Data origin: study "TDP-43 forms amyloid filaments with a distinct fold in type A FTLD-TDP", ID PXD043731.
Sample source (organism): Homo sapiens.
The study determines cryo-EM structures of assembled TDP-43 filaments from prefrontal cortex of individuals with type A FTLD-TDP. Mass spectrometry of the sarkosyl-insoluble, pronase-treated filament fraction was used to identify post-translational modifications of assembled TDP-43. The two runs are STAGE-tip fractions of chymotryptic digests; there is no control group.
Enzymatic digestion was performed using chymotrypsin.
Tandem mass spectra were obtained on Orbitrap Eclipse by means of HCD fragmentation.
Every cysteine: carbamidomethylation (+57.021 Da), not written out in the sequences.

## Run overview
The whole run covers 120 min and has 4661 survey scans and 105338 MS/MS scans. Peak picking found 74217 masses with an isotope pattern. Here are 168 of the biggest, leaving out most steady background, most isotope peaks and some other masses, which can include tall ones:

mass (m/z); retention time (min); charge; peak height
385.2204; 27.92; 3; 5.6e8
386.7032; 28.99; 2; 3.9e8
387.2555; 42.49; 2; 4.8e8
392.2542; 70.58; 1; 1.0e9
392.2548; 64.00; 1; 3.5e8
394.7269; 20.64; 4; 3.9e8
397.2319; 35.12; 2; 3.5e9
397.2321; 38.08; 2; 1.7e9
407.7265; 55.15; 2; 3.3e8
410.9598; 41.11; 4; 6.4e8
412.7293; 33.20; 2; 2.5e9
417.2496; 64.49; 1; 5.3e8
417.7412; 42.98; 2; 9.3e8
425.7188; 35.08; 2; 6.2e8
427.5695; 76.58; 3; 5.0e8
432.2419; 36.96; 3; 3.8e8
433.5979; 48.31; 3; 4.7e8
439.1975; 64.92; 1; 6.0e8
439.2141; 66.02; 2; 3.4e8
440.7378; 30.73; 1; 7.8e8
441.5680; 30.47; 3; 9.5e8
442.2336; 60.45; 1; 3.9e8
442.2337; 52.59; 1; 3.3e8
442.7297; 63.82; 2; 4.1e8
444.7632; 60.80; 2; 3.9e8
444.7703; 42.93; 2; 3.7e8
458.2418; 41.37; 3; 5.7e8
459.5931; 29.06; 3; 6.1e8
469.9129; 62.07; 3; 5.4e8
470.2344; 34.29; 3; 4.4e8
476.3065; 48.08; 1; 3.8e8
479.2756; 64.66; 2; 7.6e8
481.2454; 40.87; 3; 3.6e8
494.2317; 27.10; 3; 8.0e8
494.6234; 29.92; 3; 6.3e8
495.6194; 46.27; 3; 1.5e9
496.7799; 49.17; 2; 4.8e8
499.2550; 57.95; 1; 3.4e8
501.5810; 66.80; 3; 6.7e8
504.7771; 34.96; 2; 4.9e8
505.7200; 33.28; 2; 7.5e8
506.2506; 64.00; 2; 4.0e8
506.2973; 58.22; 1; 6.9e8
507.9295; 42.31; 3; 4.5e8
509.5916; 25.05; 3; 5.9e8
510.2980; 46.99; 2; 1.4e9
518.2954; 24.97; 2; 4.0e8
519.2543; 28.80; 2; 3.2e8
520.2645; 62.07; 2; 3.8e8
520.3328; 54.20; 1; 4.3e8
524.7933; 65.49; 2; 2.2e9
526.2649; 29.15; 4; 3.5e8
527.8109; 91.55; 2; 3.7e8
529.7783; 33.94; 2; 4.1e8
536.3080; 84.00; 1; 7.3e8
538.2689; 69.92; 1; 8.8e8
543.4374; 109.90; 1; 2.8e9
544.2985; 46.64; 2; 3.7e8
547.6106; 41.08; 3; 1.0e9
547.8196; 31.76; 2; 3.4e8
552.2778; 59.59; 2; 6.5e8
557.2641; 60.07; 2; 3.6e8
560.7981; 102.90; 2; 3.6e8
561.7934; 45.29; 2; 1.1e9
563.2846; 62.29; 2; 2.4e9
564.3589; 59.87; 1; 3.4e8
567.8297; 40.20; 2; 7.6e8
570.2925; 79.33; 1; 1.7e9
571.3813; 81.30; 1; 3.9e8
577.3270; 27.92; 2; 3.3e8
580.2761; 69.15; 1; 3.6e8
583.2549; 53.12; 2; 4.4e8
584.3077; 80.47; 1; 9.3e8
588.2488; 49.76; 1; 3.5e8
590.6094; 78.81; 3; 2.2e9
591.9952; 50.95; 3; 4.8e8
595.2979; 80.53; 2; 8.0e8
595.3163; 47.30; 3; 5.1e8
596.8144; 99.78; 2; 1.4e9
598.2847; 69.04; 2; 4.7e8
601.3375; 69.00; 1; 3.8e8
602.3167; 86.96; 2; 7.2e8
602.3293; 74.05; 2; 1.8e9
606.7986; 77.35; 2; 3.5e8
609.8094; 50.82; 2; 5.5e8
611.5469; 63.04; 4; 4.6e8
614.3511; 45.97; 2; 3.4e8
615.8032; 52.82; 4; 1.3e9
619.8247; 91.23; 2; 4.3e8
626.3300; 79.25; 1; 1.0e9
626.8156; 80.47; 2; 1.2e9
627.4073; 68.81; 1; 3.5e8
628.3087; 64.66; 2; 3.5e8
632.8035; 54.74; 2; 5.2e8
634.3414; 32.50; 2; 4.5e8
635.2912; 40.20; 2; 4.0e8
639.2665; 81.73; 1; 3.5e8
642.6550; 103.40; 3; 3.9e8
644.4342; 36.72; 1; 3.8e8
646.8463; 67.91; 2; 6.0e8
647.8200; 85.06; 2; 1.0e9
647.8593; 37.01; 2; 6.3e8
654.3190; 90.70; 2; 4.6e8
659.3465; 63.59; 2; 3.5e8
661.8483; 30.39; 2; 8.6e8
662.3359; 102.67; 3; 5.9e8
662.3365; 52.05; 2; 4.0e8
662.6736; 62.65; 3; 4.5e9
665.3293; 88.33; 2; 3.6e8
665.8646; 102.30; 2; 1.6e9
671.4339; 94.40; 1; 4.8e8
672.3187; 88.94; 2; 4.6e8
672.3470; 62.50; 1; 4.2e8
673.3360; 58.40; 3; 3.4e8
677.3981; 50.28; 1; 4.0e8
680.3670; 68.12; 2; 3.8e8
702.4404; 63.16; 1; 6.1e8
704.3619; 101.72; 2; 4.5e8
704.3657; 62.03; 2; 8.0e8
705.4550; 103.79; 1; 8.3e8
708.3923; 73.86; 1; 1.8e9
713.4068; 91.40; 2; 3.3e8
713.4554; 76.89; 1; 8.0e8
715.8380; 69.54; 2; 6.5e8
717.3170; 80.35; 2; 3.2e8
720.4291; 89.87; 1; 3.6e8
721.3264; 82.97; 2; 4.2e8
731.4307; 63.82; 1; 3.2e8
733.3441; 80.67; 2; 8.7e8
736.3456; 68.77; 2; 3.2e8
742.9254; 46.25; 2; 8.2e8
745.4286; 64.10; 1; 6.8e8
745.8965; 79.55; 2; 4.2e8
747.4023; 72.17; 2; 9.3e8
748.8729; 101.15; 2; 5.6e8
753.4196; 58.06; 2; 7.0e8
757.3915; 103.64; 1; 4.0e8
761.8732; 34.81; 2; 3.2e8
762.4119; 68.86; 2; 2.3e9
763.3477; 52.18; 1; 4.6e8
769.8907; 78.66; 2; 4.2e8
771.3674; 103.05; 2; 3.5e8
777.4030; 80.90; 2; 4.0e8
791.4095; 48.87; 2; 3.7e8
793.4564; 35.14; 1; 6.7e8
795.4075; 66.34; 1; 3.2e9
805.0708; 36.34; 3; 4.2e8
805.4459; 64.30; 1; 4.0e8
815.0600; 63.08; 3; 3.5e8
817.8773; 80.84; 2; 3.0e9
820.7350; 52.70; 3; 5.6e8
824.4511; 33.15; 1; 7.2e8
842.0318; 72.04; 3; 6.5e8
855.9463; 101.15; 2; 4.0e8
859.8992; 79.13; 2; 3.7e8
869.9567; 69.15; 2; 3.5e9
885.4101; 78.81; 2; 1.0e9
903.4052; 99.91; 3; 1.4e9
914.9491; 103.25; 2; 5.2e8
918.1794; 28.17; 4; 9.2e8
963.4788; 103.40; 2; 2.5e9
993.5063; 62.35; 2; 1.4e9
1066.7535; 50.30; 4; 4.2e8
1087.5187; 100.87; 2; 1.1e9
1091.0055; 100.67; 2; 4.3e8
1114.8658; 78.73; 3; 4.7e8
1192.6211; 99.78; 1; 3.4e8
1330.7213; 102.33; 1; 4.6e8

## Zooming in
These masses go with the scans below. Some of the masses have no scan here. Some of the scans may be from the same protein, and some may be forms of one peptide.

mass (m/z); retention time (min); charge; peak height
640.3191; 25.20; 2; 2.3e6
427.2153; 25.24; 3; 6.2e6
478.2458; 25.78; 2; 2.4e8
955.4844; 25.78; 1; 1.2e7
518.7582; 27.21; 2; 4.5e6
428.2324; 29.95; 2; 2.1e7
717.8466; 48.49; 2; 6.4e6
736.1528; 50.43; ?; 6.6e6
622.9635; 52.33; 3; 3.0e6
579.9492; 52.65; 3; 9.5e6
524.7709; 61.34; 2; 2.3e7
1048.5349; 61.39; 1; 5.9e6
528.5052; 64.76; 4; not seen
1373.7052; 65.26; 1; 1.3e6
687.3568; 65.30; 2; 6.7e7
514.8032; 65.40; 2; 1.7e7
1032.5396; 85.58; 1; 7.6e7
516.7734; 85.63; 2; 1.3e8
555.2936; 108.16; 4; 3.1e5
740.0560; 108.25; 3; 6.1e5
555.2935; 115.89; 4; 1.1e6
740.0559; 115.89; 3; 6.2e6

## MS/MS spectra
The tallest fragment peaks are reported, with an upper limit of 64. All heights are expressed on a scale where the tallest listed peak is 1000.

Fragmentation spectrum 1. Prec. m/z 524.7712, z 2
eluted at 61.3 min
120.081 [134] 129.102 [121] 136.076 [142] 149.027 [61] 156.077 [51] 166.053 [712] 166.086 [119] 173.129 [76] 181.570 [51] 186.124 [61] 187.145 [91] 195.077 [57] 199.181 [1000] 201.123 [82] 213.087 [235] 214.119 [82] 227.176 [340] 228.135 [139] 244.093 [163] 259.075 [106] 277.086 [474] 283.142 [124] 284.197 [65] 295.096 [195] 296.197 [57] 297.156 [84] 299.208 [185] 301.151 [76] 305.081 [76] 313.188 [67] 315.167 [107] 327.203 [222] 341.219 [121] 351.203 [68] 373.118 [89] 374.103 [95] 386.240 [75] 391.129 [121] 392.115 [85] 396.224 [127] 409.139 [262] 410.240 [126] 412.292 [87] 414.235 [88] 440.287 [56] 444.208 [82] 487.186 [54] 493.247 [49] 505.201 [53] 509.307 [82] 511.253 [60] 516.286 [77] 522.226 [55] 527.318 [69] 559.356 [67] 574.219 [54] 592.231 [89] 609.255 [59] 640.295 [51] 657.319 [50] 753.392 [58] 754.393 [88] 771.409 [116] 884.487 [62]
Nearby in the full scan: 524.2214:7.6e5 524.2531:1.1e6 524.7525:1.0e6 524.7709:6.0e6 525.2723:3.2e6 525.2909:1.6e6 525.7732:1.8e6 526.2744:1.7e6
Suggested sequence: ILGGVSLNEM(ox) - confident
Protein: Syntaxin-binding protein 1 (STXBP1, P61764)
Fragment ions:
120.081 [134][?] 129.102 [121][?] 136.076 [142][?] 149.027 [61][?] 156.077 [51][?] 166.053 [712][y1] 166.086 [119][?] 173.129 [76][internal SL-CO] 181.570 [51][?] 186.124 [61][?] 187.145 [91][?] 195.077 [57][?] 199.181 [1000][a2] 201.123 [82][internal SL] 213.087 [235][?] 214.119 [82][internal GGV] 227.176 [340][b2] 228.135 [139][internal LN] 244.093 [163][internal NE] 259.075 [106][?] 277.086 [474][y2-H2O] 283.142 [124][?] 284.197 [65][b3] 295.096 [195][y2] 296.197 [57][?] 297.156 [84][internal SLN-H2O] 299.208 [185][?] 301.151 [76][internal GGVS] 305.081 [76][?] 313.188 [67][?] 315.167 [107][internal SLN] 327.203 [222][internal LGGV] 341.219 [121][b4] 351.203 [68][?] 373.118 [89][?] 374.103 [95][?] 386.240 [75][?] 391.129 [121][y3-H2O] 392.115 [85][y3-NH3] 396.224 [127][?] 409.139 [262][y3] 410.240 [126][?] 412.292 [87][a5] 414.235 [88][internal VSLN] 440.287 [56][b5] 444.208 [82][internal SLNE] 487.186 [54][?] 493.247 [49][?] 505.201 [53][y4-NH3] 509.307 [82][b6-H2O] 511.253 [60][?] 516.286 [77][?] 522.226 [55][y4] 527.318 [69][b6] 559.356 [67][?] 574.219 [54][?] 592.231 [89][y5-NH3] 609.255 [59][y5] 640.295 [51][?] 657.319 [50][?] 753.392 [58][?] 754.393 [88][?] 771.409 [116][?] 884.487 [62][?]

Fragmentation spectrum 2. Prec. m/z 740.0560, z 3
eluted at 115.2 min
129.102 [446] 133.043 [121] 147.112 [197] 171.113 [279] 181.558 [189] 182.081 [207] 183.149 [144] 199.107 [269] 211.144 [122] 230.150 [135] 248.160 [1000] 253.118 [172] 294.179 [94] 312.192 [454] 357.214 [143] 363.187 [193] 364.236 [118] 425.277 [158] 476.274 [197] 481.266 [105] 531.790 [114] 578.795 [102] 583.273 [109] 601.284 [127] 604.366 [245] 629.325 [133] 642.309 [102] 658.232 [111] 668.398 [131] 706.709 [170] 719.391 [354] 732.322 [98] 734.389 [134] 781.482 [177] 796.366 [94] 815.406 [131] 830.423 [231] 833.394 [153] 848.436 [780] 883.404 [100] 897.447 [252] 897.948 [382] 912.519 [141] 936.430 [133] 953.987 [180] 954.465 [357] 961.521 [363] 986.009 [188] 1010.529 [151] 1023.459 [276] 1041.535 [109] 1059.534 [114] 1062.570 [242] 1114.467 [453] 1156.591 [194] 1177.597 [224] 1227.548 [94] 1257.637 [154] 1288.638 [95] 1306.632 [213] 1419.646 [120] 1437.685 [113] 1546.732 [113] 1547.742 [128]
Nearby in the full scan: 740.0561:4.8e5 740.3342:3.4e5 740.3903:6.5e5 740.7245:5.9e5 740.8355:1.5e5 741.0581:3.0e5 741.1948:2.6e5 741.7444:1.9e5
Suggested sequence: TPIIKDIMEDTIEDKLDTK - confident
Protein: Syntaxin-binding protein 1 (STXBP1, P61764)
Fragment ions:
129.102 [446][y1-H2O] 133.043 [121][?] 147.112 [197][y1] 171.113 [279][a2] 181.558 [189][?] 182.081 [207][?] 183.149 [144][internal PI-CO] 199.107 [269][b2] 211.144 [122][internal PI] 230.150 [135][y2-H2O] 248.160 [1000][y2] 253.118 [172][?] 294.179 [94][b3-H2O] 312.192 [454][b3] 357.214 [143][internal IKD] 363.187 [193][y3] 364.236 [118][?] 425.277 [158][b4] 476.274 [197][y4] 481.266 [105][y8(2+)] 531.790 [114][y9(2+)] 578.795 [102][b10(2+)] 583.273 [109][?] 601.284 [127][?] 604.366 [245][y5] 629.325 [133][b11(2+)] 642.309 [102][?] 658.232 [111][?] 668.398 [131][b6] 706.709 [170][?] 719.391 [354][y6] 732.322 [98][?] 734.389 [134][precursor-NH3(3+)] 781.482 [177][b7] 796.366 [94][?] 815.406 [131][?] 830.423 [231][y7-H2O] 833.394 [153][y14(2+)] 848.436 [780][y7] 883.404 [100][?] 897.447 [252][y15(2+)] 897.948 [382][y15(2+)+i] 912.519 [141][b8] 936.430 [133][?] 953.987 [180][y16(2+)] 954.465 [357][?] 961.521 [363][y8] 986.009 [188][b17(2+)] 1010.529 [151][y17(2+)] 1023.459 [276][?] 1041.535 [109][?] 1059.534 [114][?] 1062.570 [242][y9] 1114.467 [453][?] 1156.591 [194][b10] 1177.597 [224][y10] 1227.548 [94][?] 1257.637 [154][b11] 1288.638 [95][y11-H2O] 1306.632 [213][y11] 1419.646 [120][?] 1437.685 [113][y12] 1546.732 [113][?] 1547.742 [128][?]

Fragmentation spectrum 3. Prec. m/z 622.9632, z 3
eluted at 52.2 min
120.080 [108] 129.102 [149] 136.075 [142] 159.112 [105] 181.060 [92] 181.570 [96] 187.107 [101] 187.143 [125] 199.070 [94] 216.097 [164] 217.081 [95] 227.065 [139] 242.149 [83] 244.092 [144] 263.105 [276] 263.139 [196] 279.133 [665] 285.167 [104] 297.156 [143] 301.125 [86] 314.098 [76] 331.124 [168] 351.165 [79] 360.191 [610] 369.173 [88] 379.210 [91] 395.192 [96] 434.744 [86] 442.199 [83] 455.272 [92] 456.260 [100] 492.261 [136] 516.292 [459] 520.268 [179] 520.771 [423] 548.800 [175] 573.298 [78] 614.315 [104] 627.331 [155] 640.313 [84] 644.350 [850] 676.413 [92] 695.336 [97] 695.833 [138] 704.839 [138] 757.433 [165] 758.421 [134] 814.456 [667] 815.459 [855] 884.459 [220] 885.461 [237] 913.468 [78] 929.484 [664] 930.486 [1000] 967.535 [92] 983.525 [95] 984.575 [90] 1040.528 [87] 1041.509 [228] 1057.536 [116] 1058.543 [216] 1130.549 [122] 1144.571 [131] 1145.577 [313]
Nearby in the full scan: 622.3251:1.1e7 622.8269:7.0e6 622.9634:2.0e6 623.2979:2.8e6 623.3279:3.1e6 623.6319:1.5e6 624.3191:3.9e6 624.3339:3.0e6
Suggested sequence: EDTIEDKLDTKHYPY - possible
Protein: Syntaxin-binding protein 1 (STXBP1, P61764), if the peptide is right
Fragment ions:
120.080 [108][?] 129.102 [149][?] 136.075 [142][Imm-Y] 159.112 [105][?] 181.060 [92][?] 181.570 [96][?] 187.107 [101][?] 187.143 [125][?] 199.070 [94][?] 216.097 [164][?] 217.081 [95][a2] 227.065 [139][b2-H2O] 242.149 [83][?] 244.092 [144][?] 263.105 [276][?] 263.139 [196][?] 279.133 [665][y2] 285.167 [104][?] 297.156 [143][?] 301.125 [86][?] 314.098 [76][?] 331.124 [168][?] 351.165 [79][?] 360.191 [610][?] 369.173 [88][?] 379.210 [91][?] 395.192 [96][?] 434.744 [86][?] 442.199 [83][y3] 455.272 [92][?] 456.260 [100][?] 492.261 [136][?] 516.292 [459][?] 520.268 [179][?] 520.771 [423][?] 548.800 [175][?] 573.298 [78][?] 614.315 [104][?] 627.331 [155][?] 640.313 [84][y10(2+)] 644.350 [850][?] 676.413 [92][?] 695.336 [97][?] 695.833 [138][y11-H2O(2+)] 704.839 [138][y11(2+)] 757.433 [165][?] 758.421 [134][?] 814.456 [667][?] 815.459 [855][?] 884.459 [220][?] 885.461 [237][?] 913.468 [78][?] 929.484 [664][?] 930.486 [1000][?] 967.535 [92][?] 983.525 [95][?] 984.575 [90][?] 1040.528 [87][?] 1041.509 [228][?] 1057.536 [116][?] 1058.543 [216][?] 1130.549 [122][?] 1144.571 [131][?] 1145.577 [313][?]

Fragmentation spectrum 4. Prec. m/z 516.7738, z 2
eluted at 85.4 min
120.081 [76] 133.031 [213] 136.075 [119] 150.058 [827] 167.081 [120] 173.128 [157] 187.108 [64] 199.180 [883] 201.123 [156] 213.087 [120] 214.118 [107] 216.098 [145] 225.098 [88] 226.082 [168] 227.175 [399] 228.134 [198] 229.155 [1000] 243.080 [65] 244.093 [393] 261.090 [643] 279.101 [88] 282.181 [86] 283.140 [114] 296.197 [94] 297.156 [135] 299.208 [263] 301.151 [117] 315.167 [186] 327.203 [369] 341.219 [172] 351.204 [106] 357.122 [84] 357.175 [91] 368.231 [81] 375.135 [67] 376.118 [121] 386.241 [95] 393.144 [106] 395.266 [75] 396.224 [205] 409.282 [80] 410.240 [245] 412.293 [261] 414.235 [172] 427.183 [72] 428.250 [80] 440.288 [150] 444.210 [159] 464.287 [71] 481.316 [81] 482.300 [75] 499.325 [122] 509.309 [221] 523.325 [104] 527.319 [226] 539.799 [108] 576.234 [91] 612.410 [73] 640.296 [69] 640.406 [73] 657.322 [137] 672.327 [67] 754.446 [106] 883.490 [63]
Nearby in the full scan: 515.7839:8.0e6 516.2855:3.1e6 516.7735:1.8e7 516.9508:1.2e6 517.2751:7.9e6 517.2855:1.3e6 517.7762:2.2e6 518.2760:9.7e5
Compared with scan 1, this peptide measures about 15.99 Da lighter. Shared peaks include that scan's b2, b4, b5 and b6. Shifted by that mass: scan 1's y1 to 150.058, y2 to 279.101, y3 to 393.144.
Suggested sequence: ILGGVSLNEM - confident
Protein: Syntaxin-binding protein 1 (STXBP1, P61764)
Fragment ions:
120.081 [76][?] 133.031 [213][?] 136.075 [119][?] 150.058 [827][y1] 167.081 [120][?] 173.128 [157][?] 187.108 [64][?] 199.180 [883][a2] 201.123 [156][?] 213.087 [120][?] 214.118 [107][internal GGV] 216.098 [145][?] 225.098 [88][?] 226.082 [168][?] 227.175 [399][b2] 228.134 [198][internal LGG] 229.155 [1000][?] 243.080 [65][?] 244.093 [393][?] 261.090 [643][y2-H2O] 279.101 [88][y2] 282.181 [86][?] 283.140 [114][?] 296.197 [94][?] 297.156 [135][internal SLN-H2O] 299.208 [263][?] 301.151 [117][internal GGVS] 315.167 [186][internal SLN] 327.203 [369][internal LGGV] 341.219 [172][b4] 351.204 [106][?] 357.122 [84][?] 357.175 [91][internal LNE] 368.231 [81][?] 375.135 [67][y3-H2O] 376.118 [121][y3-NH3] 386.241 [95][?] 393.144 [106][y3] 395.266 [75][?] 396.224 [205][?] 409.282 [80][?] 410.240 [245][?] 412.293 [261][a5] 414.235 [172][internal VSLN] 427.183 [72][?] 428.250 [80][?] 440.288 [150][b5] 444.210 [159][internal SLNE] 464.287 [71][?] 481.316 [81][?] 482.300 [75][?] 499.325 [122][a6] 509.309 [221][b6-H2O] 523.325 [104][?] 527.319 [226][b6] 539.799 [108][?] 576.234 [91][y5-NH3] 612.410 [73][a7] 640.296 [69][?] 640.406 [73][b7] 657.322 [137][?] 672.327 [67][?] 754.446 [106][b8] 883.490 [63][b9]

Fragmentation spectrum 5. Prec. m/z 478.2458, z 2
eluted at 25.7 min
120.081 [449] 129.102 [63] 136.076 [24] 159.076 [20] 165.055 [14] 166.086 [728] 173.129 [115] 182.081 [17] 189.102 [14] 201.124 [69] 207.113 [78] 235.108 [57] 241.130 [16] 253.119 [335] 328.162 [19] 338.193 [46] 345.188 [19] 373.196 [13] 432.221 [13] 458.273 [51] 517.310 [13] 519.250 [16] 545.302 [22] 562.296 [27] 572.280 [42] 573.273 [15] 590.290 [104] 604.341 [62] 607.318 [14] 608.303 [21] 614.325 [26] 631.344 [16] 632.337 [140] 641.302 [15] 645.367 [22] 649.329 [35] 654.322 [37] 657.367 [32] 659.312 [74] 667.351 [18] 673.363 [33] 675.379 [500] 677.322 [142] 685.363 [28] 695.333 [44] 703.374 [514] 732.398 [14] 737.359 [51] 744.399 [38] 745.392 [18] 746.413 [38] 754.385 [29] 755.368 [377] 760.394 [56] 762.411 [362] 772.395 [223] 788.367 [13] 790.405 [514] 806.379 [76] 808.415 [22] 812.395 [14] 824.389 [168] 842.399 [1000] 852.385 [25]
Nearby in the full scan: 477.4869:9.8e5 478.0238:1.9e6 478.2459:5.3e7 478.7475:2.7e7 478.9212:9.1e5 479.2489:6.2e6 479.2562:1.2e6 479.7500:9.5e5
Suggested sequence: ISTRSSASF - confident
Protein: Syntaxin-binding protein 1 (STXBP1, P61764)
Fragment ions:
120.081 [449][Imm-F] 129.102 [63][?] 136.076 [24][?] 159.076 [20][internal SA] 165.055 [14][?] 166.086 [728][y1] 173.129 [115][a2] 182.081 [17][?] 189.102 [14][?] 201.124 [69][b2] 207.113 [78][?] 235.108 [57][y2-H2O] 241.130 [16][?] 253.119 [335][y2] 328.162 [19][?] 338.193 [46][?] 345.188 [19][internal STR] 373.196 [13][?] 432.221 [13][internal STRS] 458.273 [51][b4] 517.310 [13][a5] 519.250 [16][?] 545.302 [22][b5] 562.296 [27][?] 572.280 [42][?] 573.273 [15][?] 590.290 [104][?] 604.341 [62][a6] 607.318 [14][?] 608.303 [21][?] 614.325 [26][b6-H2O] 631.344 [16][?] 632.337 [140][b6] 641.302 [15][?] 645.367 [22][?] 649.329 [35][?] 654.322 [37][y6] 657.367 [32][?] 659.312 [74][?] 667.351 [18][?] 673.363 [33][?] 675.379 [500][a7] 677.322 [142][?] 685.363 [28][b7-H2O] 695.333 [44][?] 703.374 [514][b7] 732.398 [14][?] 737.359 [51][y7-H2O] 744.399 [38][?] 745.392 [18][?] 746.413 [38][?] 754.385 [29][?] 755.368 [377][y7] 760.394 [56][?] 762.411 [362][a8] 772.395 [223][b8-H2O] 788.367 [13][?] 790.405 [514][b8] 806.379 [76][?] 808.415 [22][?] 812.395 [14][?] 824.389 [168][y8-H2O] 842.399 [1000][y8] 852.385 [25][?]

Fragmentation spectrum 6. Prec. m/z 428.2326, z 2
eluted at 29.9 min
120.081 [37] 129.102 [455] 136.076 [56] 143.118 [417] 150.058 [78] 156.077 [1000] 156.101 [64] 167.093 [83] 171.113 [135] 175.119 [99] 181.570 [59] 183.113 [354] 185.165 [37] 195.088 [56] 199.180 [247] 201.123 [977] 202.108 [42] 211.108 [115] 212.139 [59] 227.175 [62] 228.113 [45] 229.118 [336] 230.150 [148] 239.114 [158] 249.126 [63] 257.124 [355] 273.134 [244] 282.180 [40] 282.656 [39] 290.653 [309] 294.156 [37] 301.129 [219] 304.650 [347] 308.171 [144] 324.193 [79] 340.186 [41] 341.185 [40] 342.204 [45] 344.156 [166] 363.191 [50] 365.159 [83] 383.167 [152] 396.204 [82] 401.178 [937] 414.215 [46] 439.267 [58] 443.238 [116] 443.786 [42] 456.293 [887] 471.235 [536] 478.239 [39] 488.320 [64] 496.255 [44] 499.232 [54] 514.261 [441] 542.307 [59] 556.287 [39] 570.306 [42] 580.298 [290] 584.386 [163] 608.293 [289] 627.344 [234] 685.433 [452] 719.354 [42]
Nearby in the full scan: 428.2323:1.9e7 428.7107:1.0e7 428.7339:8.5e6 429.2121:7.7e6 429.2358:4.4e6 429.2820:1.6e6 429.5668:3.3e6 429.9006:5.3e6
Suggested sequence: EVLIGSTH - confident
Protein: Syntaxin-binding protein 1 (STXBP1, P61764) (or a close relative)
Fragment ions:
120.081 [37][?] 129.102 [455][?] 136.076 [56][?] 143.118 [417][internal IG-CO] 150.058 [78][?] 156.077 [1000][y1] 156.101 [64][?] 167.093 [83][?] 171.113 [135][internal IG] 175.119 [99][?] 181.570 [59][?] 183.113 [354][?] 185.165 [37][?] 195.088 [56][?] 199.180 [247][internal LI-CO] 201.123 [977][a2] 202.108 [42][?] 211.108 [115][b2-H2O] 212.139 [59][?] 227.175 [62][internal LI] 228.113 [45][?] 229.118 [336][b2] 230.150 [148][?] 239.114 [158][y2-H2O] 249.126 [63][?] 257.124 [355][y2] 273.134 [244][?] 282.180 [40][?] 282.656 [39][?] 290.653 [309][?] 294.156 [37][?] 301.129 [219][?] 304.650 [347][?] 308.171 [144][?] 324.193 [79][b3-H2O] 340.186 [41][?] 341.185 [40][?] 342.204 [45][b3] 344.156 [166][y3] 363.191 [50][?] 365.159 [83][?] 383.167 [152][y4-H2O] 396.204 [82][?] 401.178 [937][y4] 414.215 [46][?] 439.267 [58][?] 443.238 [116][?] 443.786 [42][?] 456.293 [887][?] 471.235 [536][?] 478.239 [39][?] 488.320 [64][?] 496.255 [44][y5-H2O] 499.232 [54][?] 514.261 [441][y5] 542.307 [59][?] 556.287 [39][?] 570.306 [42][?] 580.298 [290][?] 584.386 [163][?] 608.293 [289][?] 627.344 [234][y6] 685.433 [452][?] 719.354 [42][?]

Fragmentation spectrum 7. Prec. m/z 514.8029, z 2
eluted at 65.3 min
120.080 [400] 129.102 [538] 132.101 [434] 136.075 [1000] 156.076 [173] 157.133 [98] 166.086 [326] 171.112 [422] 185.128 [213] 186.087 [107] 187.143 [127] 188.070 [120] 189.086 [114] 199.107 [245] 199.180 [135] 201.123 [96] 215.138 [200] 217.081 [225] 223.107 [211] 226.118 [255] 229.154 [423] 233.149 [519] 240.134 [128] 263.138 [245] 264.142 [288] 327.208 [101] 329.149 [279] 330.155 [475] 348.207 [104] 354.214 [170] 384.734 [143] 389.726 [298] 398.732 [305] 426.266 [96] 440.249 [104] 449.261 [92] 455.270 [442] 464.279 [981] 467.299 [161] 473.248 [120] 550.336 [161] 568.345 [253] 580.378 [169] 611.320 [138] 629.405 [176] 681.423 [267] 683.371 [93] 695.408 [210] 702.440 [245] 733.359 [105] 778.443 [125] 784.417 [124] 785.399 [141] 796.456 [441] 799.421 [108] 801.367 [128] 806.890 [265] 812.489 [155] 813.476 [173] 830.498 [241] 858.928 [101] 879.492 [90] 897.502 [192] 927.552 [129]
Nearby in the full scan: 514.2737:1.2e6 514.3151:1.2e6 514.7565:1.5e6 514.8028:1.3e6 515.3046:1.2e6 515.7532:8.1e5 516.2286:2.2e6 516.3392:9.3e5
Suggested sequence: TPQKLLDTL - confident
Protein: Syntaxin-binding protein 1 (STXBP1, P61764)
Fragment ions:
120.080 [400][?] 129.102 [538][?] 132.101 [434][y1] 136.075 [1000][?] 156.076 [173][?] 157.133 [98][?] 166.086 [326][?] 171.112 [422][a2] 185.128 [213][?] 186.087 [107][?] 187.143 [127][?] 188.070 [120][?] 189.086 [114][internal DT-CO] 199.107 [245][b2] 199.180 [135][?] 201.123 [96][?] 215.138 [200][y2-H2O] 217.081 [225][internal DT] 223.107 [211][?] 226.118 [255][internal PQ] 229.154 [423][?] 233.149 [519][y2] 240.134 [128][?] 263.138 [245][?] 264.142 [288][?] 327.208 [101][?] 329.149 [279][?] 330.155 [475][?] 348.207 [104][?] 354.214 [170][internal PQK] 384.734 [143][?] 389.726 [298][b7-H2O(2+)] 398.732 [305][b7(2+)] 426.266 [96][?] 440.249 [104][b8-H2O(2+)] 449.261 [92][b8(2+)] 455.270 [442][y8-H2O(2+)] 464.279 [981][y8(2+)] 467.299 [161][internal PQKL] 473.248 [120][?] 550.336 [161][b5-H2O] 568.345 [253][b5] 580.378 [169][internal PQKLL] 611.320 [138][?] 629.405 [176][?] 681.423 [267][b6] 683.371 [93][?] 695.408 [210][internal PQKLLD] 702.440 [245][y6] 733.359 [105][?] 778.443 [125][b7-H2O] 784.417 [124][?] 785.399 [141][?] 796.456 [441][b7] 799.421 [108][?] 801.367 [128][?] 806.890 [265][?] 812.489 [155][y7-H2O] 813.476 [173][y7-NH3] 830.498 [241][y7] 858.928 [101][?] 879.492 [90][b8-H2O] 897.502 [192][b8] 927.552 [129][y8]

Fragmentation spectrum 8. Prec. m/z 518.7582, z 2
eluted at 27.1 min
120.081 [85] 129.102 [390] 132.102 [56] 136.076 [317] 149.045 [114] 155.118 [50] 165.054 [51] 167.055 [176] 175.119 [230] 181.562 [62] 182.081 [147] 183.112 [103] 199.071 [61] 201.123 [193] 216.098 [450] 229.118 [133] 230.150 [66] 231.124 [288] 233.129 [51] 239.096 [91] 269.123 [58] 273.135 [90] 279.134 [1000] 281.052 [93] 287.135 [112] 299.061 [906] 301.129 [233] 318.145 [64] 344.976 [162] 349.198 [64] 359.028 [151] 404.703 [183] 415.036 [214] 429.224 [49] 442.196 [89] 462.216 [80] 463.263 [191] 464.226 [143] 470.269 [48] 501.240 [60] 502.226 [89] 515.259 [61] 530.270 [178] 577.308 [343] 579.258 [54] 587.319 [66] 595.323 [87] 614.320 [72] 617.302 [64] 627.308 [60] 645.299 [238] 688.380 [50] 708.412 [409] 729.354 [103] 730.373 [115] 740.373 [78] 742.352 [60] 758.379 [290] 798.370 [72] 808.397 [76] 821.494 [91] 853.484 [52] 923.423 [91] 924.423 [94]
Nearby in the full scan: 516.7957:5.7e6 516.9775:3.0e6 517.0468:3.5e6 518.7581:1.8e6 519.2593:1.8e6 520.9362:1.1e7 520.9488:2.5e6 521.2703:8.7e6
Suggested sequence: LDTKHYPY - confident
Protein: Syntaxin-binding protein 1 (STXBP1, P61764)
Fragment ions:
120.081 [85][?] 129.102 [390][?] 132.102 [56][?] 136.076 [317][Imm-Y] 149.045 [114][?] 155.118 [50][?] 165.054 [51][?] 167.055 [176][?] 175.119 [230][?] 181.562 [62][?] 182.081 [147][y1] 183.112 [103][?] 199.071 [61][?] 201.123 [193][a2] 216.098 [450][?] 229.118 [133][b2] 230.150 [66][?] 231.124 [288][?] 233.129 [51][?] 239.096 [91][?] 269.123 [58][?] 273.135 [90][?] 279.134 [1000][y2] 281.052 [93][?] 287.135 [112][?] 299.061 [906][?] 301.129 [233][?] 318.145 [64][?] 344.976 [162][?] 349.198 [64][?] 359.028 [151][?] 404.703 [183][y6(2+)] 415.036 [214][?] 429.224 [49][internal KHY] 442.196 [89][y3] 462.216 [80][y7(2+)] 463.263 [191][?] 464.226 [143][?] 470.269 [48][?] 501.240 [60][?] 502.226 [89][?] 515.259 [61][?] 530.270 [178][internal TKHY] 577.308 [343][b5-H2O] 579.258 [54][y4] 587.319 [66][?] 595.323 [87][b5] 614.320 [72][?] 617.302 [64][?] 627.308 [60][?] 645.299 [238][?] 688.380 [50][?] 708.412 [409][?] 729.354 [103][?] 730.373 [115][?] 740.373 [78][b6-H2O] 742.352 [60][?] 758.379 [290][b6] 798.370 [72][?] 808.397 [76][y6] 821.494 [91][?] 853.484 [52][?] 923.423 [91][y7] 924.423 [94][y7+i]

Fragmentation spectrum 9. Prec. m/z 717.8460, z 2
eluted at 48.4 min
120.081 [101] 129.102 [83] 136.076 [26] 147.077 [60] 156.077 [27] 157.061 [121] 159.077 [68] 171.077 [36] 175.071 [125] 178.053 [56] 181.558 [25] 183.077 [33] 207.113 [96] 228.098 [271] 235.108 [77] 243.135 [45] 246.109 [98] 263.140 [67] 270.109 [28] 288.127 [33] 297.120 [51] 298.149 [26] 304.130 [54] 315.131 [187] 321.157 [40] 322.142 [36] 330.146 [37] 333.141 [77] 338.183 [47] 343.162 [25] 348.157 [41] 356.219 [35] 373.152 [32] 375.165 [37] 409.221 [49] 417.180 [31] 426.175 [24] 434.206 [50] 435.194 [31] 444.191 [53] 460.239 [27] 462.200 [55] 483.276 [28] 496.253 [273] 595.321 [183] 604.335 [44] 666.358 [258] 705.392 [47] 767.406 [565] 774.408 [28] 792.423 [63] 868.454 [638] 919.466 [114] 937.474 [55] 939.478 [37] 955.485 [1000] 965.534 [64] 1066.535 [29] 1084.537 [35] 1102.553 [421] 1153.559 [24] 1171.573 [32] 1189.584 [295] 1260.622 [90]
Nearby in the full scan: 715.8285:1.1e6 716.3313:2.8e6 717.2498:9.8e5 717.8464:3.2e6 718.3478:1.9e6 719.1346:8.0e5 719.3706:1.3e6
Suggested sequence: SSASFSTTAVSARY - confident
Protein: Syntaxin-binding protein 1 (STXBP1, P61764)
Fragment ions:
120.081 [101][Imm-F] 129.102 [83][?] 136.076 [26][Imm-Y] 147.077 [60][a2] 156.077 [27][?] 157.061 [121][b2-H2O] 159.077 [68][internal SA] 171.077 [36][?] 175.071 [125][b2] 178.053 [56][?] 181.558 [25][?] 183.077 [33][?] 207.113 [96][internal SF-CO] 228.098 [271][b3-H2O] 235.108 [77][internal SF] 243.135 [45][?] 246.109 [98][b3] 263.140 [67][?] 270.109 [28][?] 288.127 [33][?] 297.120 [51][?] 298.149 [26][?] 304.130 [54][internal SFS-H2O] 315.131 [187][b4-H2O] 321.157 [40][y2-NH3] 322.142 [36][internal SFS] 330.146 [37][?] 333.141 [77][b4] 338.183 [47][y2] 343.162 [25][?] 348.157 [41][?] 356.219 [35][?] 373.152 [32][?] 375.165 [37][?] 409.221 [49][y3] 417.180 [31][?] 426.175 [24][?] 434.206 [50][?] 435.194 [31][?] 444.191 [53][?] 460.239 [27][?] 462.200 [55][b5-H2O] 483.276 [28][?] 496.253 [273][y4] 595.321 [183][y5] 604.335 [44][?] 666.358 [258][y6] 705.392 [47][?] 767.406 [565][y7] 774.408 [28][?] 792.423 [63][?] 868.454 [638][y8] 919.466 [114][?] 937.474 [55][y9-H2O] 939.478 [37][?] 955.485 [1000][y9] 965.534 [64][?] 1066.535 [29][?] 1084.537 [35][y10-H2O] 1102.553 [421][y10] 1153.559 [24][?] 1171.573 [32][y11-H2O] 1189.584 [295][y11] 1260.622 [90][y12]

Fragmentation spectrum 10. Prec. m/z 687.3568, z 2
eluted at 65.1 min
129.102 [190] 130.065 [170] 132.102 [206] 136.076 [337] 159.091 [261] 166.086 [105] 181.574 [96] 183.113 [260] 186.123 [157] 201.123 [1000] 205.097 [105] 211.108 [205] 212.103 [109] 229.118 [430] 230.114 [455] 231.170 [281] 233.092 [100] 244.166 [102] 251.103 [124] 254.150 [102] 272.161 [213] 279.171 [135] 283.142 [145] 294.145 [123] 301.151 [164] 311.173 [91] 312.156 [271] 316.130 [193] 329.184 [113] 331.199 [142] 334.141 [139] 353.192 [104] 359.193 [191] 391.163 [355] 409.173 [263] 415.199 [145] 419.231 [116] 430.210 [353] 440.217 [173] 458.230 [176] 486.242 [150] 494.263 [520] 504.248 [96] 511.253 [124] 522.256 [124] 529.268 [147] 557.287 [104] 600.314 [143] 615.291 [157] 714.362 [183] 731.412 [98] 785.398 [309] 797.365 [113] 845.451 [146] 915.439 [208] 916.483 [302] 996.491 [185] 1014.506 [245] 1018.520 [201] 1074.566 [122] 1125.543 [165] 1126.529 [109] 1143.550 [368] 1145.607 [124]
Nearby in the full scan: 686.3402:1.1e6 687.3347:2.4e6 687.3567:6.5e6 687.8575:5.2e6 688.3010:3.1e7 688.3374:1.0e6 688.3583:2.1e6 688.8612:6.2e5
Suggested sequence: EVTQANGKWEVL - confident
Protein: Syntaxin-binding protein 1 (STXBP1, P61764)
Fragment ions:
129.102 [190][?] 130.065 [170][?] 132.102 [206][y1] 136.076 [337][?] 159.091 [261][Imm-W] 166.086 [105][?] 181.574 [96][?] 183.113 [260][?] 186.123 [157][?] 201.123 [1000][a2] 205.097 [105][?] 211.108 [205][b2-H2O] 212.103 [109][?] 229.118 [430][b2] 230.114 [455][?] 231.170 [281][y2] 233.092 [100][?] 244.166 [102][?] 251.103 [124][?] 254.150 [102][?] 272.161 [213][?] 279.171 [135][?] 283.142 [145][internal TQA-H2O] 294.145 [123][?] 301.151 [164][internal TQA] 311.173 [91][internal VTQ-H2O] 312.156 [271][b3-H2O] 316.130 [193][?] 329.184 [113][internal VTQ] 331.199 [142][?] 334.141 [139][?] 353.192 [104][?] 359.193 [191][?] 391.163 [355][?] 409.173 [263][?] 415.199 [145][internal WEV] 419.231 [116][?] 430.210 [353][?] 440.217 [173][b4-H2O] 458.230 [176][b4] 486.242 [150][?] 494.263 [520][?] 504.248 [96][?] 511.253 [124][b5-H2O] 522.256 [124][?] 529.268 [147][b5] 557.287 [104][?] 600.314 [143][?] 615.291 [157][?] 714.362 [183][?] 731.412 [98][y6] 785.398 [309][?] 797.365 [113][?] 845.451 [146][y7] 915.439 [208][?] 916.483 [302][y8] 996.491 [185][b9-H2O] 1014.506 [245][b9] 1018.520 [201][?] 1074.566 [122][?] 1125.543 [165][b10-H2O] 1126.529 [109][b10-NH3] 1143.550 [368][b10] 1145.607 [124][y10]

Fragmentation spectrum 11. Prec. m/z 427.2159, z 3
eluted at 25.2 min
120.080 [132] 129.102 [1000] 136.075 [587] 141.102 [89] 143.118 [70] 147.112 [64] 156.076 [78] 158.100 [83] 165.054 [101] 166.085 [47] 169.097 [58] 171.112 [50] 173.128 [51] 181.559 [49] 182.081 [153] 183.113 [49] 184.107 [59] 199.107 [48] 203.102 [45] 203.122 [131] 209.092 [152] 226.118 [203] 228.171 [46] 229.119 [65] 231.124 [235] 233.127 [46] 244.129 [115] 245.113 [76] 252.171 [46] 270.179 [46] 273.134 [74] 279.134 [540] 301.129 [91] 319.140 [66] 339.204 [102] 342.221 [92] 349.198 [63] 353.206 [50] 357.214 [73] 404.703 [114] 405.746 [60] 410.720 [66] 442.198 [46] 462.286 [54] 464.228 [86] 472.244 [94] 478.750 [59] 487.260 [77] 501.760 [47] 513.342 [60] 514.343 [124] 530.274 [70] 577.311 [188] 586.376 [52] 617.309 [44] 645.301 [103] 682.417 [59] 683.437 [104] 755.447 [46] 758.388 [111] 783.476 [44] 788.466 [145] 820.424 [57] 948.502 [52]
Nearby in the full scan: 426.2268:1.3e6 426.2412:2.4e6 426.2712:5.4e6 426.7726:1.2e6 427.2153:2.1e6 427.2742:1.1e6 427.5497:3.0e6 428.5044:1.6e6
Relative to scan 8, the neutral mass is about 243.12 Da heavier. Recurring here: scan 8's y1, y2, y3 and y6(2+). Moved by the same mass: that scan's b2 to 472.244 (b4 here).
Suggested sequence: DKLDTKHYPY - confident
Protein: Syntaxin-binding protein 1 (STXBP1, P61764)
Fragment ions:
120.080 [132][?] 129.102 [1000][?] 136.075 [587][Imm-Y] 141.102 [89][?] 143.118 [70][?] 147.112 [64][?] 156.076 [78][?] 158.100 [83][?] 165.054 [101][?] 166.085 [47][?] 169.097 [58][?] 171.112 [50][?] 173.128 [51][?] 181.559 [49][?] 182.081 [153][y1] 183.113 [49][?] 184.107 [59][?] 199.107 [48][?] 203.102 [45][?] 203.122 [131][?] 209.092 [152][?] 226.118 [203][b2-H2O] 228.171 [46][?] 229.119 [65][?] 231.124 [235][?] 233.127 [46][?] 244.129 [115][b2] 245.113 [76][?] 252.171 [46][?] 270.179 [46][?] 273.134 [74][?] 279.134 [540][y2] 301.129 [91][?] 319.140 [66][?] 339.204 [102][b3-H2O] 342.221 [92][?] 349.198 [63][?] 353.206 [50][?] 357.214 [73][b3] 404.703 [114][y6(2+)] 405.746 [60][?] 410.720 [66][b7-H2O(2+)] 442.198 [46][y3] 462.286 [54][?] 464.228 [86][?] 472.244 [94][b4] 478.750 [59][?] 487.260 [77][?] 501.760 [47][?] 513.342 [60][?] 514.343 [124][?] 530.274 [70][internal TKHY] 577.311 [188][?] 586.376 [52][?] 617.309 [44][?] 645.301 [103][?] 682.417 [59][?] 683.437 [104][?] 755.447 [46][?] 758.388 [111][?] 783.476 [44][?] 788.466 [145][?] 820.424 [57][b7-H2O] 948.502 [52][?]

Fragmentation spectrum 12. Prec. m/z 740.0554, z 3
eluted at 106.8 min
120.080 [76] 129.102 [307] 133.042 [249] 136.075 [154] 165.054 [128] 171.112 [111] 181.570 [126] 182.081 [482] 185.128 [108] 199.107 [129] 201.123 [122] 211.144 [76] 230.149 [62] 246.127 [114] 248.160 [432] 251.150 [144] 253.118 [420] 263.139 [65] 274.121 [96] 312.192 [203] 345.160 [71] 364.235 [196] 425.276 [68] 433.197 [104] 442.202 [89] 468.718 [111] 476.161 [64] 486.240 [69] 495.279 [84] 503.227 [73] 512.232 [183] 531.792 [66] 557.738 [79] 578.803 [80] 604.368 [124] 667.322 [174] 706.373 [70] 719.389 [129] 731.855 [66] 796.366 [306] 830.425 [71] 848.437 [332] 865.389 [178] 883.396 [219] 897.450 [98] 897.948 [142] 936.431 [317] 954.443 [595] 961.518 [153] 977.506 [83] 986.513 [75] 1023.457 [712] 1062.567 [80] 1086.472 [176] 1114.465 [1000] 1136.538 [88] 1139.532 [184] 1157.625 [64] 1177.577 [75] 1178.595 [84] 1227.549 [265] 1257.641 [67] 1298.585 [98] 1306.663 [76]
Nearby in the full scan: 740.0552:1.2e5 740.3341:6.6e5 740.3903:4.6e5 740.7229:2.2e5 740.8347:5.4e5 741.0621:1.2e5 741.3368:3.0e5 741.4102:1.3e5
The same precursor as scan 2, but 8 min earlier. Recurring here: that scan's y5, y6, y7, y8, y9, y9(2+), y10 and y15(2+).
Suggested sequence: TPIIKDIMEDTIEDKLDTK - confident
Protein: Syntaxin-binding protein 1 (STXBP1, P61764)
Fragment ions:
120.080 [76][?] 129.102 [307][y1-H2O] 133.042 [249][?] 136.075 [154][?] 165.054 [128][?] 171.112 [111][a2] 181.570 [126][?] 182.081 [482][?] 185.128 [108][?] 199.107 [129][b2] 201.123 [122][?] 211.144 [76][?] 230.149 [62][y2-H2O] 246.127 [114][?] 248.160 [432][y2] 251.150 [144][?] 253.118 [420][?] 263.139 [65][?] 274.121 [96][?] 312.192 [203][b3] 345.160 [71][?] 364.235 [196][?] 425.276 [68][b4] 433.197 [104][?] 442.202 [89][?] 468.718 [111][?] 476.161 [64][?] 486.240 [69][?] 495.279 [84][?] 503.227 [73][?] 512.232 [183][?] 531.792 [66][y9(2+)] 557.738 [79][?] 578.803 [80][b10(2+)] 604.368 [124][y5] 667.322 [174][?] 706.373 [70][y18(3+)] 719.389 [129][y6] 731.855 [66][?] 796.366 [306][?] 830.425 [71][y7-H2O] 848.437 [332][y7] 865.389 [178][?] 883.396 [219][?] 897.450 [98][y15(2+)] 897.948 [142][y15(2+)+i] 936.431 [317][?] 954.443 [595][?] 961.518 [153][y8] 977.506 [83][b17-NH3(2+)] 986.513 [75][?] 1023.457 [712][?] 1062.567 [80][y9] 1086.472 [176][?] 1114.465 [1000][?] 1136.538 [88][?] 1139.532 [184][?] 1157.625 [64][?] 1177.577 [75][y10] 1178.595 [84][?] 1227.549 [265][?] 1257.641 [67][b11] 1298.585 [98][?] 1306.663 [76][?]

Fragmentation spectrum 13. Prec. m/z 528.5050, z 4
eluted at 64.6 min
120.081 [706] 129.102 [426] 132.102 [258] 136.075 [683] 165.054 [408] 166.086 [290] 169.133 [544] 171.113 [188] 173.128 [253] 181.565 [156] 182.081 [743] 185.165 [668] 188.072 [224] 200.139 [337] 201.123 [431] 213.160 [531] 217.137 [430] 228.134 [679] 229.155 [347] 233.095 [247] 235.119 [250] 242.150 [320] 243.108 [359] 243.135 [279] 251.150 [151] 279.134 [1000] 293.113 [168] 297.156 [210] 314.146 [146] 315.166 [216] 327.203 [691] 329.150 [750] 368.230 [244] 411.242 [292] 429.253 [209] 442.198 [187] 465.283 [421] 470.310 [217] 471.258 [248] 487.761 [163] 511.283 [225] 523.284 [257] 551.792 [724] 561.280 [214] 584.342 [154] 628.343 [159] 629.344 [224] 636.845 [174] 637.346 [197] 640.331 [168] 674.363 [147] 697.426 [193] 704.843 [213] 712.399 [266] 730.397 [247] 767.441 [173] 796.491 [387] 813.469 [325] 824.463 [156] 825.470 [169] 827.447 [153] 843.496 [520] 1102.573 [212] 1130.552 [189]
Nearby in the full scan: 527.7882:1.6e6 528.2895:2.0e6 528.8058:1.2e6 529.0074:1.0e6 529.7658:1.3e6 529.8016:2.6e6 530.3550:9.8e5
Compared with scan 11, this peptide measures about 831.37 Da heavier. Shared peaks include that scan's y1, y2 and y3.
Suggested sequence: IMEDTIEDKLDTKHYPY - probable
Protein: Syntaxin-binding protein 1 (STXBP1, P61764)
Fragment ions:
120.081 [706][?] 129.102 [426][?] 132.102 [258][?] 136.075 [683][Imm-Y] 165.054 [408][?] 166.086 [290][?] 169.133 [544][?] 171.113 [188][?] 173.128 [253][?] 181.565 [156][?] 182.081 [743][y1] 185.165 [668][?] 188.072 [224][?] 200.139 [337][?] 201.123 [431][?] 213.160 [531][?] 217.137 [430][a2] 228.134 [679][?] 229.155 [347][?] 233.095 [247][?] 235.119 [250][?] 242.150 [320][?] 243.108 [359][?] 243.135 [279][?] 251.150 [151][?] 279.134 [1000][y2] 293.113 [168][?] 297.156 [210][?] 314.146 [146][?] 315.166 [216][?] 327.203 [691][?] 329.150 [750][?] 368.230 [244][?] 411.242 [292][?] 429.253 [209][?] 442.198 [187][y3] 465.283 [421][?] 470.310 [217][?] 471.258 [248][?] 487.761 [163][?] 511.283 [225][?] 523.284 [257][?] 551.792 [724][?] 561.280 [214][?] 584.342 [154][?] 628.343 [159][?] 629.344 [224][?] 636.845 [174][?] 637.346 [197][?] 640.331 [168][?] 674.363 [147][?] 697.426 [193][?] 704.843 [213][y11(2+)] 712.399 [266][?] 730.397 [247][?] 767.441 [173][?] 796.491 [387][?] 813.469 [325][?] 824.463 [156][?] 825.470 [169][?] 827.447 [153][?] 843.496 [520][?] 1102.573 [212][?] 1130.552 [189][?]

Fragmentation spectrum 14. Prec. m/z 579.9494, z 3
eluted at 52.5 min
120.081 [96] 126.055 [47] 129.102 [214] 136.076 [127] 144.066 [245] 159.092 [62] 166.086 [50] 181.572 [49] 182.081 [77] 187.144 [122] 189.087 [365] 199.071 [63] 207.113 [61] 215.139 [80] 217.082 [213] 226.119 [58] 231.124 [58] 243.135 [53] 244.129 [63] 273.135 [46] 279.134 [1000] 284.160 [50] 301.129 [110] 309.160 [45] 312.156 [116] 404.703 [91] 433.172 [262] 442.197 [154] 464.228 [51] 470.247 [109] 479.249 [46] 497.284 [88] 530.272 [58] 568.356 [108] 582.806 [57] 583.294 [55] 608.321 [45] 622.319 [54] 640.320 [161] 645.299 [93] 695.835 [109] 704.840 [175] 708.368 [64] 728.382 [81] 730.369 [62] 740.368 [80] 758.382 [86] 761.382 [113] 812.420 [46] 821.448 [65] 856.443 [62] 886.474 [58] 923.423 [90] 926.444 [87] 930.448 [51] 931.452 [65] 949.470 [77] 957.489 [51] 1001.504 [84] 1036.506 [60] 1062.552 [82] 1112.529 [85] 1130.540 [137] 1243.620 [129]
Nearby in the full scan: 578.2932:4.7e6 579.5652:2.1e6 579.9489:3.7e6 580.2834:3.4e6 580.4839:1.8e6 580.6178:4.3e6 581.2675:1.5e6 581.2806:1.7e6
Relative to scan 13, this peptide measures about 373.16 Da lighter. Shared peaks include scan 13's y1, y2, y3 and y11(2+).
Suggested sequence: DTIEDKLDTKHYPY - confident
Protein: Syntaxin-binding protein 1 (STXBP1, P61764)
Fragment ions:
120.081 [96][?] 126.055 [47][?] 129.102 [214][?] 136.076 [127][Imm-Y] 144.066 [245][?] 159.092 [62][?] 166.086 [50][?] 181.572 [49][?] 182.081 [77][y1] 187.144 [122][internal TI-CO] 189.087 [365][a2] 199.071 [63][b2-H2O] 207.113 [61][?] 215.139 [80][internal TI] 217.082 [213][b2] 226.119 [58][?] 231.124 [58][?] 243.135 [53][internal IE] 244.129 [63][internal DK] 273.135 [46][internal HY-CO] 279.134 [1000][y2] 284.160 [50][?] 301.129 [110][internal HY] 309.160 [45][?] 312.156 [116][b3-H2O] 404.703 [91][y6(2+)] 433.172 [262][?] 442.197 [154][y3] 464.228 [51][?] 470.247 [109][?] 479.249 [46][?] 497.284 [88][?] 530.272 [58][internal TKHY] 568.356 [108][?] 582.806 [57][y9(2+)] 583.294 [55][?] 608.321 [45][?] 622.319 [54][?] 640.320 [161][y10(2+)] 645.299 [93][?] 695.835 [109][y11-H2O(2+)] 704.840 [175][y11(2+)] 708.368 [64][?] 728.382 [81][?] 730.369 [62][?] 740.368 [80][?] 758.382 [86][?] 761.382 [113][y12(2+)] 812.420 [46][?] 821.448 [65][?] 856.443 [62][?] 886.474 [58][?] 923.423 [90][y7] 926.444 [87][?] 930.448 [51][b8] 931.452 [65][?] 949.470 [77][?] 957.489 [51][?] 1001.504 [84][?] 1036.506 [60][y8] 1062.552 [82][?] 1112.529 [85][?] 1130.540 [137][?] 1243.620 [129][?]

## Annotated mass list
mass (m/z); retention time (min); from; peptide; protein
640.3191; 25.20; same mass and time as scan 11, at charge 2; DKLDTKHYPY; STXBP1
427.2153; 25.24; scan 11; DKLDTKHYPY; STXBP1
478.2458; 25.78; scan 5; ISTRSSASF; STXBP1
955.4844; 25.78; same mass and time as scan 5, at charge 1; ISTRSSASF; STXBP1
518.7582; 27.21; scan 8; LDTKHYPY; STXBP1
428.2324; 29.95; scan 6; EVLIGSTH; STXBP1 (or a close relative)
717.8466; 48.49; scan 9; SSASFSTTAVSARY; STXBP1
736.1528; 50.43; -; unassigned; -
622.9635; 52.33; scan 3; EDTIEDKLDTKHYPY (only a guess); STXBP1, if the peptide is right
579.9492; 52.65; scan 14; DTIEDKLDTKHYPY; STXBP1
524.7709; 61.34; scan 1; ILGGVSLNEM(ox); STXBP1
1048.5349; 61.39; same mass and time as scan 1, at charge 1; ILGGVSLNEM(ox); STXBP1
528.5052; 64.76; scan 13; IMEDTIEDKLDTKHYPY; STXBP1
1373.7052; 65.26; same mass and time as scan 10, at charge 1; EVTQANGKWEVL; STXBP1
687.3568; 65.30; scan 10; EVTQANGKWEVL; STXBP1
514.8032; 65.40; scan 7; TPQKLLDTL; STXBP1
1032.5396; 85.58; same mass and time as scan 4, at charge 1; ILGGVSLNEM; STXBP1
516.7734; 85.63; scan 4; ILGGVSLNEM; STXBP1
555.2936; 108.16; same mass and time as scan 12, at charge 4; TPIIKDIMEDTIEDKLDTK; STXBP1
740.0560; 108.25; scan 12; TPIIKDIMEDTIEDKLDTK; STXBP1
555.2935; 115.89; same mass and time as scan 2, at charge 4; TPIIKDIMEDTIEDKLDTK; STXBP1
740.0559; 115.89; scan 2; TPIIKDIMEDTIEDKLDTK; STXBP1

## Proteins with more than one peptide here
- Scans 1, 2, 4, 5, 6, 7, 8, 9, 10, 11, 12, 13 and 14: 11 peptides of Syntaxin-binding protein 1 (STXBP1, P61764). These scans cover residues 479-519, 541-550, 555-571 and 574-582 of its 594 residues. 1 of the peptides could also come from a close relative. Scan 3 may belong here too.